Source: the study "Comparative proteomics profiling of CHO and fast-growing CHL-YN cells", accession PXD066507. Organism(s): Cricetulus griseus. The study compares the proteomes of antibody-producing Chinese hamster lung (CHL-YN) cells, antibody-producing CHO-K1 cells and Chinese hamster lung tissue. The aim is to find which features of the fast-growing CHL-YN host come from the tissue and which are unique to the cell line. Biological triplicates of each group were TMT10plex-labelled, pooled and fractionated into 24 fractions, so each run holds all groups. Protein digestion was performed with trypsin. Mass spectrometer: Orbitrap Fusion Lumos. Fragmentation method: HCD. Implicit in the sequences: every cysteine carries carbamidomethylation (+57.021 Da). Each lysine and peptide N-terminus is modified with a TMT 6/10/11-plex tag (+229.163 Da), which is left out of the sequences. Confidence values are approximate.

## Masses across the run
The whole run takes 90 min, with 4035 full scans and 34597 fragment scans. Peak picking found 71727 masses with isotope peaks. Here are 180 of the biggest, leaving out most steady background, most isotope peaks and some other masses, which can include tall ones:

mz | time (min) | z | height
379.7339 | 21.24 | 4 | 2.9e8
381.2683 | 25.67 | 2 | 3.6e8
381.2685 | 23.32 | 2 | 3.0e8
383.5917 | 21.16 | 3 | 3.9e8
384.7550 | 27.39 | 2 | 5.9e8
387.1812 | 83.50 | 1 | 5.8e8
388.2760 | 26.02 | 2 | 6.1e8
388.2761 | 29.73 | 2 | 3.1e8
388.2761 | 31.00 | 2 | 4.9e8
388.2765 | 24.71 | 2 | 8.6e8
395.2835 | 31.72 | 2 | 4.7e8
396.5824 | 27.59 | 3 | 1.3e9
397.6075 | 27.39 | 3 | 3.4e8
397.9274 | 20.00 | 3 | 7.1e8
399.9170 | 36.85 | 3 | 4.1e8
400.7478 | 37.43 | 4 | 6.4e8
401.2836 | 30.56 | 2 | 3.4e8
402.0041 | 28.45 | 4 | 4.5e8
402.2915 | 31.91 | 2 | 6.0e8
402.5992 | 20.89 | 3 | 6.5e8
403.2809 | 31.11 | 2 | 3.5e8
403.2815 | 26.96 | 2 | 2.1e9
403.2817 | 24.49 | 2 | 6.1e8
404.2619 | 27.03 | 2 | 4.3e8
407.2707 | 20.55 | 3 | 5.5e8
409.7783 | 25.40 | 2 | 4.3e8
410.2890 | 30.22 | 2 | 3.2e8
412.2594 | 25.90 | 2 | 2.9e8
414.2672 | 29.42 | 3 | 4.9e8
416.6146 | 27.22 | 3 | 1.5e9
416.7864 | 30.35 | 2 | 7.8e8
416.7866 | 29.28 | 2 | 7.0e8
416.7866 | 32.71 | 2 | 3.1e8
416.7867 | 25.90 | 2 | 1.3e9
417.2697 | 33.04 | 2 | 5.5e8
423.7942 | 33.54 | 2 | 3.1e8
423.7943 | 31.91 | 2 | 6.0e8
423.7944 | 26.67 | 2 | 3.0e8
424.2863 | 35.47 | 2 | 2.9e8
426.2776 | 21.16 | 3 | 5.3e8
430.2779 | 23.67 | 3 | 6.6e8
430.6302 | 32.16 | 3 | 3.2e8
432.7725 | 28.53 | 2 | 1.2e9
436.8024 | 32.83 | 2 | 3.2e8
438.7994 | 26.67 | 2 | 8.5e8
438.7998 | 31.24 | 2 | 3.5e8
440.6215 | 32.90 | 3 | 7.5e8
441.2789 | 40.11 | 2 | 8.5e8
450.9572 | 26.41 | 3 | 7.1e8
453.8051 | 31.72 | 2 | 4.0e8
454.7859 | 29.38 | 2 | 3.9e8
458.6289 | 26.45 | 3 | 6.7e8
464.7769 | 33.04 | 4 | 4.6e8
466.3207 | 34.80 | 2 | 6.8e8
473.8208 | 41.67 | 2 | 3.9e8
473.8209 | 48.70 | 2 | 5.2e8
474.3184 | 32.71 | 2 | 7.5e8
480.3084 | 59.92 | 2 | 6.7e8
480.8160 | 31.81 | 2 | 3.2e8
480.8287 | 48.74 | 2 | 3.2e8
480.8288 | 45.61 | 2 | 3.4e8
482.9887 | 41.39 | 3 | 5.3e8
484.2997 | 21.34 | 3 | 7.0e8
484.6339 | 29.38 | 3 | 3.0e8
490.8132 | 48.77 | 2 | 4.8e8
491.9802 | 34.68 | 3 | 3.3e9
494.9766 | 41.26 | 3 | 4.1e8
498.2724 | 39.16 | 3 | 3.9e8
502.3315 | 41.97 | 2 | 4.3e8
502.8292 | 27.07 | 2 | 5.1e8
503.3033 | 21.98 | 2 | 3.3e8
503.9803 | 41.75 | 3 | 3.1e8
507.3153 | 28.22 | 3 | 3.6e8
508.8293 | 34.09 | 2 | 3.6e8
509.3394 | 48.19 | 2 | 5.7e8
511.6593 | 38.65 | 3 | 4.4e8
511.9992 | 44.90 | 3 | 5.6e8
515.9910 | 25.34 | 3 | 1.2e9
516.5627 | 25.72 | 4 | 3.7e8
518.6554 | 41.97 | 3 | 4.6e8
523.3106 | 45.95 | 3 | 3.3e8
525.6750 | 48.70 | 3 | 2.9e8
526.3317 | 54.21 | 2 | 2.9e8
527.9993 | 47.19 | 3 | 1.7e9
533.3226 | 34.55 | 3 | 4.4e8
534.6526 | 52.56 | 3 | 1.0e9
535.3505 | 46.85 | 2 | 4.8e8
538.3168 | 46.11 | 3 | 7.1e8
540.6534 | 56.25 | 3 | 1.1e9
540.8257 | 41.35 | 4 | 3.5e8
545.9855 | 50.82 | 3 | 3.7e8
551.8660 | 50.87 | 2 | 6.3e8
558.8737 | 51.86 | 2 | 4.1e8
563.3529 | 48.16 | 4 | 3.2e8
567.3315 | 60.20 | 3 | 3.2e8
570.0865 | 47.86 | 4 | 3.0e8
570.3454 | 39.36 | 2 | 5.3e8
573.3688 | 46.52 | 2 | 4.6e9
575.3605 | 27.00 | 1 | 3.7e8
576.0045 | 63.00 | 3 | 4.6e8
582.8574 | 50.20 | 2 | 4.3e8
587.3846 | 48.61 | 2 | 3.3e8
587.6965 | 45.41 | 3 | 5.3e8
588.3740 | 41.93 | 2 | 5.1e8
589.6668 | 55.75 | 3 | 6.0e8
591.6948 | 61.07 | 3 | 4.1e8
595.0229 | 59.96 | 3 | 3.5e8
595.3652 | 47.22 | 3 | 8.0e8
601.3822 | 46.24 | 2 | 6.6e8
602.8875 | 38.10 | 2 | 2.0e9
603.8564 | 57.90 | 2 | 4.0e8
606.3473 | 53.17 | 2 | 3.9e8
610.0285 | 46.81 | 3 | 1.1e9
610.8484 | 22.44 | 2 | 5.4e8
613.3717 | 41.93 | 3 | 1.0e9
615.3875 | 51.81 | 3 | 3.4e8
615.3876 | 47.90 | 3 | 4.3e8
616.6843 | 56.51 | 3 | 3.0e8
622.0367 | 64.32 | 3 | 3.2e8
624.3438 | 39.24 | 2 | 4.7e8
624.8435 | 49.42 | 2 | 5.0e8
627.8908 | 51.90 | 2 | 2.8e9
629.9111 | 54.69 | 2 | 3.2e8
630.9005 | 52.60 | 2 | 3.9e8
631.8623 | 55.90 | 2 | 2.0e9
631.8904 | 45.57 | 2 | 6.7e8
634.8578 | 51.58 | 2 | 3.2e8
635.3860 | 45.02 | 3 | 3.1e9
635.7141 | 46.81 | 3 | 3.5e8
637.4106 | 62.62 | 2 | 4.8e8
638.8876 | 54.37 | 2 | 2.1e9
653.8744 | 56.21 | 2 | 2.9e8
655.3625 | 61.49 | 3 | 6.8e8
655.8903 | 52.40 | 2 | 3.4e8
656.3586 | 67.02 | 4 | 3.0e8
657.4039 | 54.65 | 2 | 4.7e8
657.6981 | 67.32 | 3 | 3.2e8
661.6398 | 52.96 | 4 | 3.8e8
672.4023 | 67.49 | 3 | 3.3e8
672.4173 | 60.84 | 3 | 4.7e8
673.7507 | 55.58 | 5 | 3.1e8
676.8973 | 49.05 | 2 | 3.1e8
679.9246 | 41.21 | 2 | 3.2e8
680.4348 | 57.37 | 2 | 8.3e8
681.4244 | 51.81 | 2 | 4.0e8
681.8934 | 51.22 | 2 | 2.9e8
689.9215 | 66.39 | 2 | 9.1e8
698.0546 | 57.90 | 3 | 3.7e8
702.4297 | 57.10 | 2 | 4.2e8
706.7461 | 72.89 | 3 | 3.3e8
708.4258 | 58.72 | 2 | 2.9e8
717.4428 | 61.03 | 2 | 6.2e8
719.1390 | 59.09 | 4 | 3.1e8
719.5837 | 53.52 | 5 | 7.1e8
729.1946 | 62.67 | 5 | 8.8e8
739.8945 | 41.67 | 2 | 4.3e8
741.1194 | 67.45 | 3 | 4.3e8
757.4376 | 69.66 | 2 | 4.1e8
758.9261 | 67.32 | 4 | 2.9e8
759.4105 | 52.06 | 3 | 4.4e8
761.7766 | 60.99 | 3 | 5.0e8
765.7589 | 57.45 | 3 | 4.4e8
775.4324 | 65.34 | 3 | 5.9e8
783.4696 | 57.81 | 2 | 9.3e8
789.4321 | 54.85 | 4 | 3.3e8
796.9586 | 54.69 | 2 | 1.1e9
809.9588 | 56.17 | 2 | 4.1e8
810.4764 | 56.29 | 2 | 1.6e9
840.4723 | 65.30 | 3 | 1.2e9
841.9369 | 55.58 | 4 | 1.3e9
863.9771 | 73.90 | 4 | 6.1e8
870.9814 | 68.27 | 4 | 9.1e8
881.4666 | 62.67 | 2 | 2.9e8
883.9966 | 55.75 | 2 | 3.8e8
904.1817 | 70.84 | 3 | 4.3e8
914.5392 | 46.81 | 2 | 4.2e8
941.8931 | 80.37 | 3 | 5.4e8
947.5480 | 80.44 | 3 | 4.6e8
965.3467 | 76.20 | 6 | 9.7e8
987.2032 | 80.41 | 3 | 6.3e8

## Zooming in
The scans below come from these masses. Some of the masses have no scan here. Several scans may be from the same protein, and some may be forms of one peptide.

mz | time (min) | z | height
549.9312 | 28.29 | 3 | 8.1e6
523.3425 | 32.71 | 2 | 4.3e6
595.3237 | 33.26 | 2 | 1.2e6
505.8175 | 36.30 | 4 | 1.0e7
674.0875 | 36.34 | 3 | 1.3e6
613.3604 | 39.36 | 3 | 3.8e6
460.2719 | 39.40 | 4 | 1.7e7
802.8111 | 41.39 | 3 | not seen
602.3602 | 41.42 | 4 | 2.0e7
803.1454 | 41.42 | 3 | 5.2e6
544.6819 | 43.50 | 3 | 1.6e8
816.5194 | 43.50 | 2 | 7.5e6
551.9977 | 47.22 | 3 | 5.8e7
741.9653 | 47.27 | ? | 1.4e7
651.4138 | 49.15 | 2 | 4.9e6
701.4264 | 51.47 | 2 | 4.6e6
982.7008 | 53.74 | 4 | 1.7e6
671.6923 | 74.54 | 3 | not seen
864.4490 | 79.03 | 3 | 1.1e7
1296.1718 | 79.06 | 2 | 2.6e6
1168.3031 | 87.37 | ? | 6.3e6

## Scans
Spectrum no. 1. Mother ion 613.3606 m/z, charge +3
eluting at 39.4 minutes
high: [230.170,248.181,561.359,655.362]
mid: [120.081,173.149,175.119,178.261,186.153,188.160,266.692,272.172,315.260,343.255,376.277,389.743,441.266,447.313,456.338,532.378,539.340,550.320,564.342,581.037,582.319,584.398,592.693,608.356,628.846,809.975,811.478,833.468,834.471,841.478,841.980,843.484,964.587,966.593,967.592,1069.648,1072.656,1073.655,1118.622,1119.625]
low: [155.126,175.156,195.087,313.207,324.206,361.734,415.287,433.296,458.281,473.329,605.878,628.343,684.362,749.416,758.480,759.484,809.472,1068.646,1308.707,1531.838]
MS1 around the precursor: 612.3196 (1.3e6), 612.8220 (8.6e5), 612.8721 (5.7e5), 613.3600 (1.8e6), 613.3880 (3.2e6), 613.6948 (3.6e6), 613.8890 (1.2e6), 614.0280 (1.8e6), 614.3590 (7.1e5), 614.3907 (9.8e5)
Peak annotations: y1 +R 175.119, y2 +K 532.378, y2++ 266.692, y3++ +D 324.206, y5 +AD 833.468, b1 +L 343.255, b2 +L 456.338, b3 +Q 584.398, b5++ +HG 389.743, a1 315.260, intact tag 230.170, y5 isotope 834.471
Candidates, best first:
* LLQHGINADDKR [0.90]

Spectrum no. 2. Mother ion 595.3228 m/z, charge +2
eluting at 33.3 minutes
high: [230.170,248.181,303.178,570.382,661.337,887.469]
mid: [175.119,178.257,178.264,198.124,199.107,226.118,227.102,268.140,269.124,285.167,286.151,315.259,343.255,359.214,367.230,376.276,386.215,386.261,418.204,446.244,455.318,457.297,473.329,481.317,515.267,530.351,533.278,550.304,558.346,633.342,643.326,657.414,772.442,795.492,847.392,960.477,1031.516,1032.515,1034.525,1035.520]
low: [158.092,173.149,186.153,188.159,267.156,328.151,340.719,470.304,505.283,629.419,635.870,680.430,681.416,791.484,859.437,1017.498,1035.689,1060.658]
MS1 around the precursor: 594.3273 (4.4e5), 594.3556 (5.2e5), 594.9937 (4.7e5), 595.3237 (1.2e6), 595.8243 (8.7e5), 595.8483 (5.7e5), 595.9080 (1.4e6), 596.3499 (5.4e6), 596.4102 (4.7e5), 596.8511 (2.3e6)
Peak annotations: y1 +R 175.119, y2 +Q 303.178, y3 +D 418.204, y7 847.392, b1 +L 343.255, b2 +N 457.297, b3 +T 558.346, b4 +V 657.414, b5 +D 772.442, b6 +D 887.469, y1-NH3 158.092, y2-H2O 285.167, y2-NH3 286.151, a1 315.259, a3 530.351, a4 629.419, intact tag 230.170
Candidates, best first:
* LNTVDDQR [0.99]

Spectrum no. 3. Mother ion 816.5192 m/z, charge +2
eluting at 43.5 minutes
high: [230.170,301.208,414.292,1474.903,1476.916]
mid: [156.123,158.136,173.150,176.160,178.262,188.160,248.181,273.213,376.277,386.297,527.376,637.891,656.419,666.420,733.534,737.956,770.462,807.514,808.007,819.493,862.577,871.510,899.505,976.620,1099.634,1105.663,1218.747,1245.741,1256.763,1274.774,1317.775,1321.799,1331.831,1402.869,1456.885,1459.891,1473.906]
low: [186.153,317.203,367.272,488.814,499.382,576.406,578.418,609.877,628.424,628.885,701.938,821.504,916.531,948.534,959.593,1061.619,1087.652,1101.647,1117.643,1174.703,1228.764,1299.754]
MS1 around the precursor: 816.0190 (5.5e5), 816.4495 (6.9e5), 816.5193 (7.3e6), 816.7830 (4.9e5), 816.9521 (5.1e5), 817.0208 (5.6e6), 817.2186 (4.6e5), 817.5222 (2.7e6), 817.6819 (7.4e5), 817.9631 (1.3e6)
Peak annotations: y1 +K 376.277, y2 +K 733.534, y3 +E 862.577, y4 +N 976.620, y4++ 488.814, y5 +E 1105.663, y6 +L 1218.747, y6++ 609.877, y7 +L 1331.831, y7++ 666.420, b1 +A 301.208, b2 +L 414.292, b3 +L 527.376, b4 +E 656.419, b5 +N 770.462, b6 +E 899.505, b7 +K 1256.763, b7++ 628.885, y4-NH3 959.593, y5-H2O 1087.652, a1 273.213, a2 386.297, a3 499.382, a4 628.424, a6 871.510, a7 1228.764, prec-H2O++ 807.514, prec-NH3++ 808.007, intact tag 230.170
Candidates, best first:
* ALLENEKK [0.99]

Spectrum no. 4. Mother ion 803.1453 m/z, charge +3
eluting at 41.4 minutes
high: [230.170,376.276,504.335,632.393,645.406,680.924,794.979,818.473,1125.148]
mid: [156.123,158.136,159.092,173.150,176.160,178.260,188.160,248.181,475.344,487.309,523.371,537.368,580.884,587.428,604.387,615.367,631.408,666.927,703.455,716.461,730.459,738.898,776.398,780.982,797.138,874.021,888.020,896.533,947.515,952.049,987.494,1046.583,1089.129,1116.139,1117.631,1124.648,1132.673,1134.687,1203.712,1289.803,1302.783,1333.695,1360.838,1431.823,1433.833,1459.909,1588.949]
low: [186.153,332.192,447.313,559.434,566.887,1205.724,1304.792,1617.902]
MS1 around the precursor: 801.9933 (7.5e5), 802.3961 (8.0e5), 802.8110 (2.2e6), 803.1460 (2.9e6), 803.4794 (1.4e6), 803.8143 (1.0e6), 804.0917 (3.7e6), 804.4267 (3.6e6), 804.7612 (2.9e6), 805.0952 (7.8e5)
Peak annotations: y1 +K 376.276, y2 +Q 504.335, y3 +Q 632.393, y4 +W 818.473, y5 +E 947.515, y6 +V 1046.583, y9 +SEA 1333.695, b1 +K 587.428, b3++ +KE 537.368, b4++ +S 580.884, b5 +E 1289.803, b5++ 645.406, b6 +A 1360.838, b6++ 680.924, b7 +V 1459.909, b7++ 730.459, b8 +E 1588.949, b8++ 794.979, b9++ +W 888.020, b10++ +Q 952.049, y2-NH3 487.309, y3-NH3 615.367, a1 559.434, prec-NH3+++ 797.138, prec++ 1203.712, Imm-W 159.092, intact tag 230.170
Candidates, best first:
* KKESEAVEWQQK as its M+1 isotope [0.99]

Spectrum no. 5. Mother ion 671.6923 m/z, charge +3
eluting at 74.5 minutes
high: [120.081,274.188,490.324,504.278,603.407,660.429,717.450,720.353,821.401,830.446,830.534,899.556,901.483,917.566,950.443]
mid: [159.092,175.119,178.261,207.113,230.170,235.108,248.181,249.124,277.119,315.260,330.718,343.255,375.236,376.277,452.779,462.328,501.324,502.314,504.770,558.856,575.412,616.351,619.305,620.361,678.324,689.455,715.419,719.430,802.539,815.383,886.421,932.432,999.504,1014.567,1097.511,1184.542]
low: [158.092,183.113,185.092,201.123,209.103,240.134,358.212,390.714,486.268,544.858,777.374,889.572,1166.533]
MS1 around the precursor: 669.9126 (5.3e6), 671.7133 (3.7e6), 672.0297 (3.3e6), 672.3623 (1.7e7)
Peak annotations: y1 +R 175.119, y2 +V 274.188, y6 678.324, y7 +H 815.383, y8 +A 886.421, y9 +L 999.504, b3 +SLA 501.324, b4 +D 616.351, b5 +V 715.419, b6 +D 830.446, b7 +A 901.483, b8 +I 1014.567, y1-NH3 158.092, intact tag 230.170
Candidates, best first:
* SLADVDAILAHTMGDVR [0.98]
Likely interfering peptide: LFIGGLSFETTDESLR [z=3] - y3 375.236, b2 490.324, y4 504.278, b3 603.407, y5 619.305, b4 660.429, b5 717.450, y6 720.353, y7 821.401, b6 830.534, b7 917.566, y8 950.443, y9 1097.511, y10 1184.542

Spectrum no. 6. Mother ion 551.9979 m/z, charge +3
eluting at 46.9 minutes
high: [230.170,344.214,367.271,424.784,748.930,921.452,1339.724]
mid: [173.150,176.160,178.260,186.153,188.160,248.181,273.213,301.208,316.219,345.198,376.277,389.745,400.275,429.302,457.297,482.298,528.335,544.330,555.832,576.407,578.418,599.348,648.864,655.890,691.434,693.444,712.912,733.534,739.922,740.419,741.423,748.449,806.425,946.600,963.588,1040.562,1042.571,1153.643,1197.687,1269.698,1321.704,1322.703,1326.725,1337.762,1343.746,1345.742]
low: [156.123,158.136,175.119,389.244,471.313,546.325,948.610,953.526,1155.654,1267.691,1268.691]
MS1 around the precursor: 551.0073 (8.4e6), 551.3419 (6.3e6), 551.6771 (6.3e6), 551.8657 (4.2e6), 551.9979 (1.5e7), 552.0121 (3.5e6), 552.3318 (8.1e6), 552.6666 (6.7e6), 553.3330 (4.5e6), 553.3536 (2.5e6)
Peak annotations: y1 +K 376.277, y2 +K 733.534, y2++ 367.271, y3++ +D 424.784, y4 +N[Deamidated] 963.588, y4++ 482.298, y5++ +F 555.832, y6 +S 1197.687, y6++ 599.348, y7++ +I 655.890, b1 +N 344.214, b2 +I 457.297, b3 +S 544.330, b5 +FN[Deamidated] 806.425, b6 +D 921.452, a1 316.219, a2 429.302, prec-NH3+++ 546.325, intact tag 230.170
Candidates, best first:
* NISFN[Deamidated]DKK [0.99]

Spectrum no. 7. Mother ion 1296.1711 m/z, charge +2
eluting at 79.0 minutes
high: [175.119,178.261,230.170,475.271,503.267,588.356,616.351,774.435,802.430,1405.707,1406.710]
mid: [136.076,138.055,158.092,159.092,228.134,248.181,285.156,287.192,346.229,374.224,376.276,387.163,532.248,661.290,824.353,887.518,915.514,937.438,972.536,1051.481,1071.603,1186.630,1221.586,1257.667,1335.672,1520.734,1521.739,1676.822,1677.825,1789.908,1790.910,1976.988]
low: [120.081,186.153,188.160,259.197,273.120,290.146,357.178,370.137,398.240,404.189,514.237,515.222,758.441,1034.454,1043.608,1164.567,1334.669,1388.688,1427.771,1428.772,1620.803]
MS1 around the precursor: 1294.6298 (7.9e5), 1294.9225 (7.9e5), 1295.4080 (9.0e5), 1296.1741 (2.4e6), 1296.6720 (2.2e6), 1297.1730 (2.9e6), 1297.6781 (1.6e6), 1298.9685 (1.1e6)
Peak annotations: y1 +R 175.119, y2 +D 290.146, y3 +N 404.189, y4 +Q 532.248, y5 +E 661.290, y6 +Y 824.353, y7 +I 937.438, y8 +N 1051.481, y9 +L 1164.567, y10 +G 1221.586, y11 +L 1334.669, y12 +A 1405.707, y13 +D 1520.734, y15 +GV 1676.822, y16 +L 1789.908, b1 +G 287.192, b2 +S 374.224, b3 +E 503.267, b4 +L 616.351, b5 +W 802.430, b6 +L 915.514, b7 +G 972.536, b8 +V 1071.603, b9 +D 1186.630, b10 +A 1257.667, b12 +LG 1427.771, y1-NH3 158.092, y2-NH3 273.120, y3-NH3 387.163, y4-H2O 514.237, y4-NH3 515.222, y8-NH3 1034.454, y12-NH3 1388.688, a1 259.197, a2 346.229, a3 475.271, a4 588.356, a5 774.435, a6 887.518, a8 1043.608, int LN 228.134, int GLN 285.156, int DALG 357.178, int LGLN 398.240, Imm-Y 136.076, Imm-W 159.092, intact tag 230.170, y11 isotope 1335.672, y12 isotope 1406.710, b12 isotope 1428.772, y13 isotope 1521.739, y15 isotope 1677.825, y16 isotope 1790.910
Candidates, best first:
* GSELWLGVDALGLNIYEQNDR [0.99]

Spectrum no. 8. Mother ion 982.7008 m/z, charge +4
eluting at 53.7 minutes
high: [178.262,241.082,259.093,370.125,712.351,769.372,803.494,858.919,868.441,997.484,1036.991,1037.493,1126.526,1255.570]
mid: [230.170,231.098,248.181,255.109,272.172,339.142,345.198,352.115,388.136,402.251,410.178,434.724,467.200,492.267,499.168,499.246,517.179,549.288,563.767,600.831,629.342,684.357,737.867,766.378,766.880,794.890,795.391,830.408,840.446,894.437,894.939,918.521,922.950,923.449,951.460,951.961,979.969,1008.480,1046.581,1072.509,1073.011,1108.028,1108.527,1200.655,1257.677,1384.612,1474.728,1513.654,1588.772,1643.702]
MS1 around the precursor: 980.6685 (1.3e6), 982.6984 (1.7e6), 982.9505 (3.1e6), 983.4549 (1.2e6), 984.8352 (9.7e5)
Peak annotations: y2 +PR 272.172, y5 +SSK 803.494, y5++ 402.251, y6 +D 918.521, y8 +GA 1046.581, y10 +PG 1200.655, y10++ 600.831, y11 +G 1257.677, y11++ 629.342, y13 +GC 1474.728, y13++ 737.867, y14++ +G 766.378, y15 +G 1588.772, y15++ 794.890, y16++ +A 830.408, y17++ +G 858.919, y18++ +A 894.437, y19++ +G 922.950, y20++ +G 951.460, y21++ +G 979.969, y22++ +G 1008.480, y23++ +G 1036.991, y24++ +A 1072.509, y25++ +A 1108.028, b1 +D 345.198, b2 +F 492.267, b3 +G 549.288, b4 +Y 712.351, b5 +G 769.372, b6 +V 868.441, b7 +E 997.484, b8 +E 1126.526, b9 +E 1255.570, b10 +E 1384.612, b11 +E 1513.654, a4 684.357, a6 840.446, int EE-CO 231.098, int EE-H2O 241.082, int EE 259.093, int EEE-H2O 370.125, int EEE 388.136, int EEEE 517.179, intact tag 230.170, y14++ isotope 766.880, y15++ isotope 795.391, y18++ isotope 894.939, y19++ isotope 923.449, y20++ isotope 951.961, y23++ isotope 1037.493, y24++ isotope 1073.011, y25++ isotope 1108.527
Candidates, best first:
* DFGYGVEEEEEEAAAGGGGGAGAGGGCGPGGADSSKPR [0.99]

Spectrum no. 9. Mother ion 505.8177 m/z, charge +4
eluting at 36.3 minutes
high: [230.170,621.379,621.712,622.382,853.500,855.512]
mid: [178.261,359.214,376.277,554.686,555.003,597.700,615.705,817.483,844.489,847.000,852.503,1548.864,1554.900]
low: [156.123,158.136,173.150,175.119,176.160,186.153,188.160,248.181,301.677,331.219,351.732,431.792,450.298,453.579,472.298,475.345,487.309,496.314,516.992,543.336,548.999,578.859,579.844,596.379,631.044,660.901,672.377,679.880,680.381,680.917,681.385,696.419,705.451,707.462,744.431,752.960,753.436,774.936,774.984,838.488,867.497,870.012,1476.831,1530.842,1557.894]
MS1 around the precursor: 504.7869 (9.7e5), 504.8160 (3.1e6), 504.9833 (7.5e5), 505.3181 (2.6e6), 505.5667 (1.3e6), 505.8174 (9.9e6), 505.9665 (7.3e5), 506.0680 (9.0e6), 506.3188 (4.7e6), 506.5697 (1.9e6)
Peak annotations: y1 +K 376.277, y3++ +KE 431.792, y4++ +E 496.314, y5+++ +K 450.298, y7++ +AE 774.984, y7+++ 516.992, y8+++ +L 554.686, b1 +E 359.214, b2 +L 472.298, b3 +A 543.336, b4 +E 672.377, b6++ +KE 579.844, b8+++ +KE 548.999, y2-H2O 487.309, a1 331.219, intact tag 230.170
Candidates, best first:
* ELAEKEKEK [0.90]

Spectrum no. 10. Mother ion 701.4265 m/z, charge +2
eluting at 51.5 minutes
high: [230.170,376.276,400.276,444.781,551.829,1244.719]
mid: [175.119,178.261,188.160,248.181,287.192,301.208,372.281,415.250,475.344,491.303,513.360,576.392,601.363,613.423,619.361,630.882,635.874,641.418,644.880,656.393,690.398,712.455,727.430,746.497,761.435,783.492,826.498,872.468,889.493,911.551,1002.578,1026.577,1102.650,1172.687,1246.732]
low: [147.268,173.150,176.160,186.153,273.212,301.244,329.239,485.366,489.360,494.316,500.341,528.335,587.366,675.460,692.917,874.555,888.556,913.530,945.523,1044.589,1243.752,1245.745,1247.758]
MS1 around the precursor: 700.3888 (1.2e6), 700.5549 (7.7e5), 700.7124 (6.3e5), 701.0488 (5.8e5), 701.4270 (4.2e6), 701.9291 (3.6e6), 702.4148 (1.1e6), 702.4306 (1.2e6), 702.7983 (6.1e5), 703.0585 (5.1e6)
Peak annotations: y1 +K 376.276, y2 +D 491.303, y3 +Q 619.361, y4 +A 690.398, y5 +A 761.435, y6 +Q 889.493, y7 +L 1002.578, b1 +G 287.192, b2 +L 400.276, b3 +L 513.360, b4 +Q 641.418, b5 +A 712.455, b6 +A 783.492, b7 +Q 911.551, b8 +D 1026.577, y6-NH3 872.468, a2 372.281, a3 485.366, a4 613.423, prec-NH3++ 692.917, intact tag 230.170
Candidates, best first:
* GLLQAAQDK [0.99]

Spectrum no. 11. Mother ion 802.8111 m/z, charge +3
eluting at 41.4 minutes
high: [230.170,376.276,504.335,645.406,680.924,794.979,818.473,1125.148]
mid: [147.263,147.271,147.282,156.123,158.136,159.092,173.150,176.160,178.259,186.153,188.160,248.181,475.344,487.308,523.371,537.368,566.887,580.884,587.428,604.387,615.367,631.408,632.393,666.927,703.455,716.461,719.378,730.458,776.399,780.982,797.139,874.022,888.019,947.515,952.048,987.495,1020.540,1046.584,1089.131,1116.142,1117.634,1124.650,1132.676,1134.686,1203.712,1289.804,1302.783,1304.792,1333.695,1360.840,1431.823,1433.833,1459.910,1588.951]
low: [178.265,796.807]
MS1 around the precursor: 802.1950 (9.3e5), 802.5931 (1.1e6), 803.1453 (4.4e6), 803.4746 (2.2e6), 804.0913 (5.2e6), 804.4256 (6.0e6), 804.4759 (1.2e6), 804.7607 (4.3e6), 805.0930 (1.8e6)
Peak annotations: y1 +K 376.276, y2 +Q 504.335, y3 +Q 632.393, y4 +W 818.473, y5 +E 947.515, y6 +V 1046.584, y9 +SEA 1333.695, b1 +K 587.428, b3++ +KE 537.368, b4++ +S 580.884, b5 +E 1289.804, b5++ 645.406, b6 +A 1360.840, b6++ 680.924, b7 +V 1459.910, b7++ 730.458, b8 +E 1588.951, b8++ 794.979, b9++ +W 888.019, b10++ +Q 952.048, y2-NH3 487.308, y3-NH3 615.367, prec-H2O+++ 796.807, prec-NH3+++ 797.139, prec++ 1203.712, Imm-W 159.092, intact tag 230.170
Candidates, best first:
* KKESEAVEWQQK [0.99]

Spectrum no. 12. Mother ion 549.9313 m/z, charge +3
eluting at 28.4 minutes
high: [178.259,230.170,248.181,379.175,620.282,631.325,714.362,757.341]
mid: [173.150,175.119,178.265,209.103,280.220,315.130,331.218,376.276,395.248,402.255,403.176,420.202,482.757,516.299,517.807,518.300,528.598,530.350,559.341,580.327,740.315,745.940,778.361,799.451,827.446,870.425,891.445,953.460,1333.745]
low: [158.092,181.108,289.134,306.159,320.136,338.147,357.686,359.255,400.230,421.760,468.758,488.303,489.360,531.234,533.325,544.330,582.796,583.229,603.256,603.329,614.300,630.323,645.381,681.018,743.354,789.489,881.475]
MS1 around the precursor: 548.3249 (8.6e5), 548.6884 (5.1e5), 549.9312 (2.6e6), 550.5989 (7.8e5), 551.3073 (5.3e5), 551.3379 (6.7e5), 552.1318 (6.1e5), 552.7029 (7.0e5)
Peak annotations: y1 +R 175.119, y2 +M 306.159, y3 +N 420.202, y5 +AE 620.282, y6 +H 757.341, y6++ 379.175, y7 +I 870.425, b1 +T 331.218, b2 +A 402.255, b3 +N 516.299, b4 +D 631.325, b5 +M[Oxidation] 778.361, b6 +I 891.445, y1-NH3 158.092, y2-NH3 289.134, y3-NH3 403.176, y4-H2O 531.234, y5-NH3 603.256, y6-NH3 740.315, y8-CH4SO 953.460, b4-NH3 614.300, b5-CH4SO 714.362, b6-CH4SO 827.446, a3 488.303, a4 603.329, prec-CH4SO+++ 528.598, int HA-CO 181.108, int HA 209.103, int AEN 315.130, int HAE-H2O 320.136, int HAE 338.147, intact tag 230.170
Candidates, best first:
* TANDM[Oxidation]IHAENMR [0.99]

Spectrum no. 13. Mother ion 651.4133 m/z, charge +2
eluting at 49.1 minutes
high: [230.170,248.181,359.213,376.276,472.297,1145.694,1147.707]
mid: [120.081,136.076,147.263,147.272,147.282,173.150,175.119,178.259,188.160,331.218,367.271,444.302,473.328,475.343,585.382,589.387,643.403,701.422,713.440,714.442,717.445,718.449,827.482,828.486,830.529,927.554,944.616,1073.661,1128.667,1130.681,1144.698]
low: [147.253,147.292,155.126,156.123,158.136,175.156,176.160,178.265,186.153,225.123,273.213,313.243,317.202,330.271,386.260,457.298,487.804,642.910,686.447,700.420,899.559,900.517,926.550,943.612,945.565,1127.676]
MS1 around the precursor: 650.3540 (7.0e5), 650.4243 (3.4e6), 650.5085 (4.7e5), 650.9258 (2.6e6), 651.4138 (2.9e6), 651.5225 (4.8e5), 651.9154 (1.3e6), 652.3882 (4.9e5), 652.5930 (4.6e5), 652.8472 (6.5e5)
Peak annotations: y1 +K 376.276, y2 +V 475.343, y3 +N 589.387, y4 +Q 717.445, y5 +I 830.529, y6 +L 943.612, b1 +E 359.213, b2 +L 472.297, b3 +I 585.382, b4 +Q 713.440, b5 +N 827.482, b6 +V 926.550, y4-NH3 700.420, a1 331.218, a2 444.302, intact tag 230.170
Candidates, best first:
* ELIQNVK [0.99]

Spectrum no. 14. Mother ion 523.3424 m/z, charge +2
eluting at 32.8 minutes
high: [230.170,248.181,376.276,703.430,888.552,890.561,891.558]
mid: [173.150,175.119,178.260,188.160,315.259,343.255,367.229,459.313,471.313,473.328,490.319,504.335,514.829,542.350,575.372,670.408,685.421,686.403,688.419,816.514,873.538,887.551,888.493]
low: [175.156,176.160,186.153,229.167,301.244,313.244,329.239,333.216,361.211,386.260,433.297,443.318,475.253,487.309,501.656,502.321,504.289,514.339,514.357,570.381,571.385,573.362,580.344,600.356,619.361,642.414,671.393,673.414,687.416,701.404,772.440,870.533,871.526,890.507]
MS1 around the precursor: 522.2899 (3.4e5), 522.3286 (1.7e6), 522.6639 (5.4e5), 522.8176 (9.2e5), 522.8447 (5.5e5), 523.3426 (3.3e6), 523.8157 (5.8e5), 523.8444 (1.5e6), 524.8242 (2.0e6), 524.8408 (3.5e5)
Peak annotations: nothing assigned
Candidates, best first: unassigned

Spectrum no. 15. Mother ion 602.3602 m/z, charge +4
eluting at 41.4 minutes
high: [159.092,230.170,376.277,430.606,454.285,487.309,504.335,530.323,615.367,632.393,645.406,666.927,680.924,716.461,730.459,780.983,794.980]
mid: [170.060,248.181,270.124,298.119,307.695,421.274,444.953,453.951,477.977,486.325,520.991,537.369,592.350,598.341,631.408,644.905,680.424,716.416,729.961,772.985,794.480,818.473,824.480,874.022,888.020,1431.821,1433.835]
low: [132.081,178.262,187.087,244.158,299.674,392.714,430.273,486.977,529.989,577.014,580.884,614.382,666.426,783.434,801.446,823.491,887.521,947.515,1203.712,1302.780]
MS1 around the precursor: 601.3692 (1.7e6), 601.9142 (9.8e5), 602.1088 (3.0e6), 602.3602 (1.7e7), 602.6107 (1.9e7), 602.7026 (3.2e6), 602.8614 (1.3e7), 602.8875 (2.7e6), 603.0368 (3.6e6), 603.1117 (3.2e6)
The same neutral mass as scan 11, in a different charge state and at about the same time. Shared peaks include scan 11's b7++, b8++, b9++, y1, y2, y3, y4 and y5.
Peak annotations: y1 +K 376.277, y2 +Q 504.335, y3 +Q 632.393, y4 +W 818.473, y5 +E 947.515, b3++ +KKE 537.369, b4++ +S 580.884, b5++ +E 645.406, b5+++ 430.606, b6++ +A 680.924, b6+++ 454.285, b7++ +V 730.459, b7+++ 487.309, b8++ +E 794.980, b8+++ 530.323, b9++ +W 888.020, b9+++ 592.350, y2-H2O 486.325, y2-NH3++ 244.158, y3-H2O 614.382, y3-NH3 615.367, y4-NH3 801.446, prec++ 1203.712, Imm-W 159.092, intact tag 230.170
Candidates, best first:
* KKESEAVEWQQK [0.99]

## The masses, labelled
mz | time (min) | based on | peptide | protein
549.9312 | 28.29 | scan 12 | TANDM[Oxidation]IHAENMR | Msn
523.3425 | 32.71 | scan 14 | not assigned | -
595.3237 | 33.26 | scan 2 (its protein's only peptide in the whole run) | LNTVDDQR | Pard3 (rests on one peptide)
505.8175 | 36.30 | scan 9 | ELAEKEKEK | Msn
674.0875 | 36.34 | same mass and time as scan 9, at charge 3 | ELAEKEKEK | Msn
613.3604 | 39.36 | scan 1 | LLQHGINADDKR | Ipo9
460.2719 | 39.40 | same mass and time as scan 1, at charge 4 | LLQHGINADDKR | Ipo9
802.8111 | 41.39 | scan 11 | KKESEAVEWQQK | Msn
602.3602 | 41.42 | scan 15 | KKESEAVEWQQK | Msn
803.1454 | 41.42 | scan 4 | KKESEAVEWQQK as its M+1 isotope | Msn
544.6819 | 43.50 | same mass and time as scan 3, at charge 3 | ALLENEKK | Msn
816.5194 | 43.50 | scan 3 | ALLENEKK | Msn
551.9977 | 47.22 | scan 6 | NISFN[Deamidated]DKK | Msn
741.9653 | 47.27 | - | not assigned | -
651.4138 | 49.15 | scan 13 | ELIQNVK | Lamb2
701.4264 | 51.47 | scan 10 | GLLQAAQDK | Lamb2
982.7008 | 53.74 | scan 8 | DFGYGVEEEEEEAAAGGGGGAGAGGGCGPGGADSSKPR | Rragc
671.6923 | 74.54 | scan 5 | SLADVDAILAHTMGDVR | Lamb2
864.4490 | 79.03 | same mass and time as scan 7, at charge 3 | GSELWLGVDALGLNIYEQNDR | Msn
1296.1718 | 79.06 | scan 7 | GSELWLGVDALGLNIYEQNDR | Msn
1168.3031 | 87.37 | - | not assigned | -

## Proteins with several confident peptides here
- Scans 3, 4, 6, 7, 9, 11, 12 and 15: 6 peptides of Moesin (Msn, A0A8C2N5H4). These scans cover residues 213-233, 247-254, 321-328, 331-339, 437-448 and 539-550 of its 577 residues.
- Scans 5, 10 and 13: 3 peptides of Laminin subunit beta-2 (Lamb2, G3IB69). These scans cover residues 1516-1522, 1567-1583 and 1742-1750 of its 1800 residues.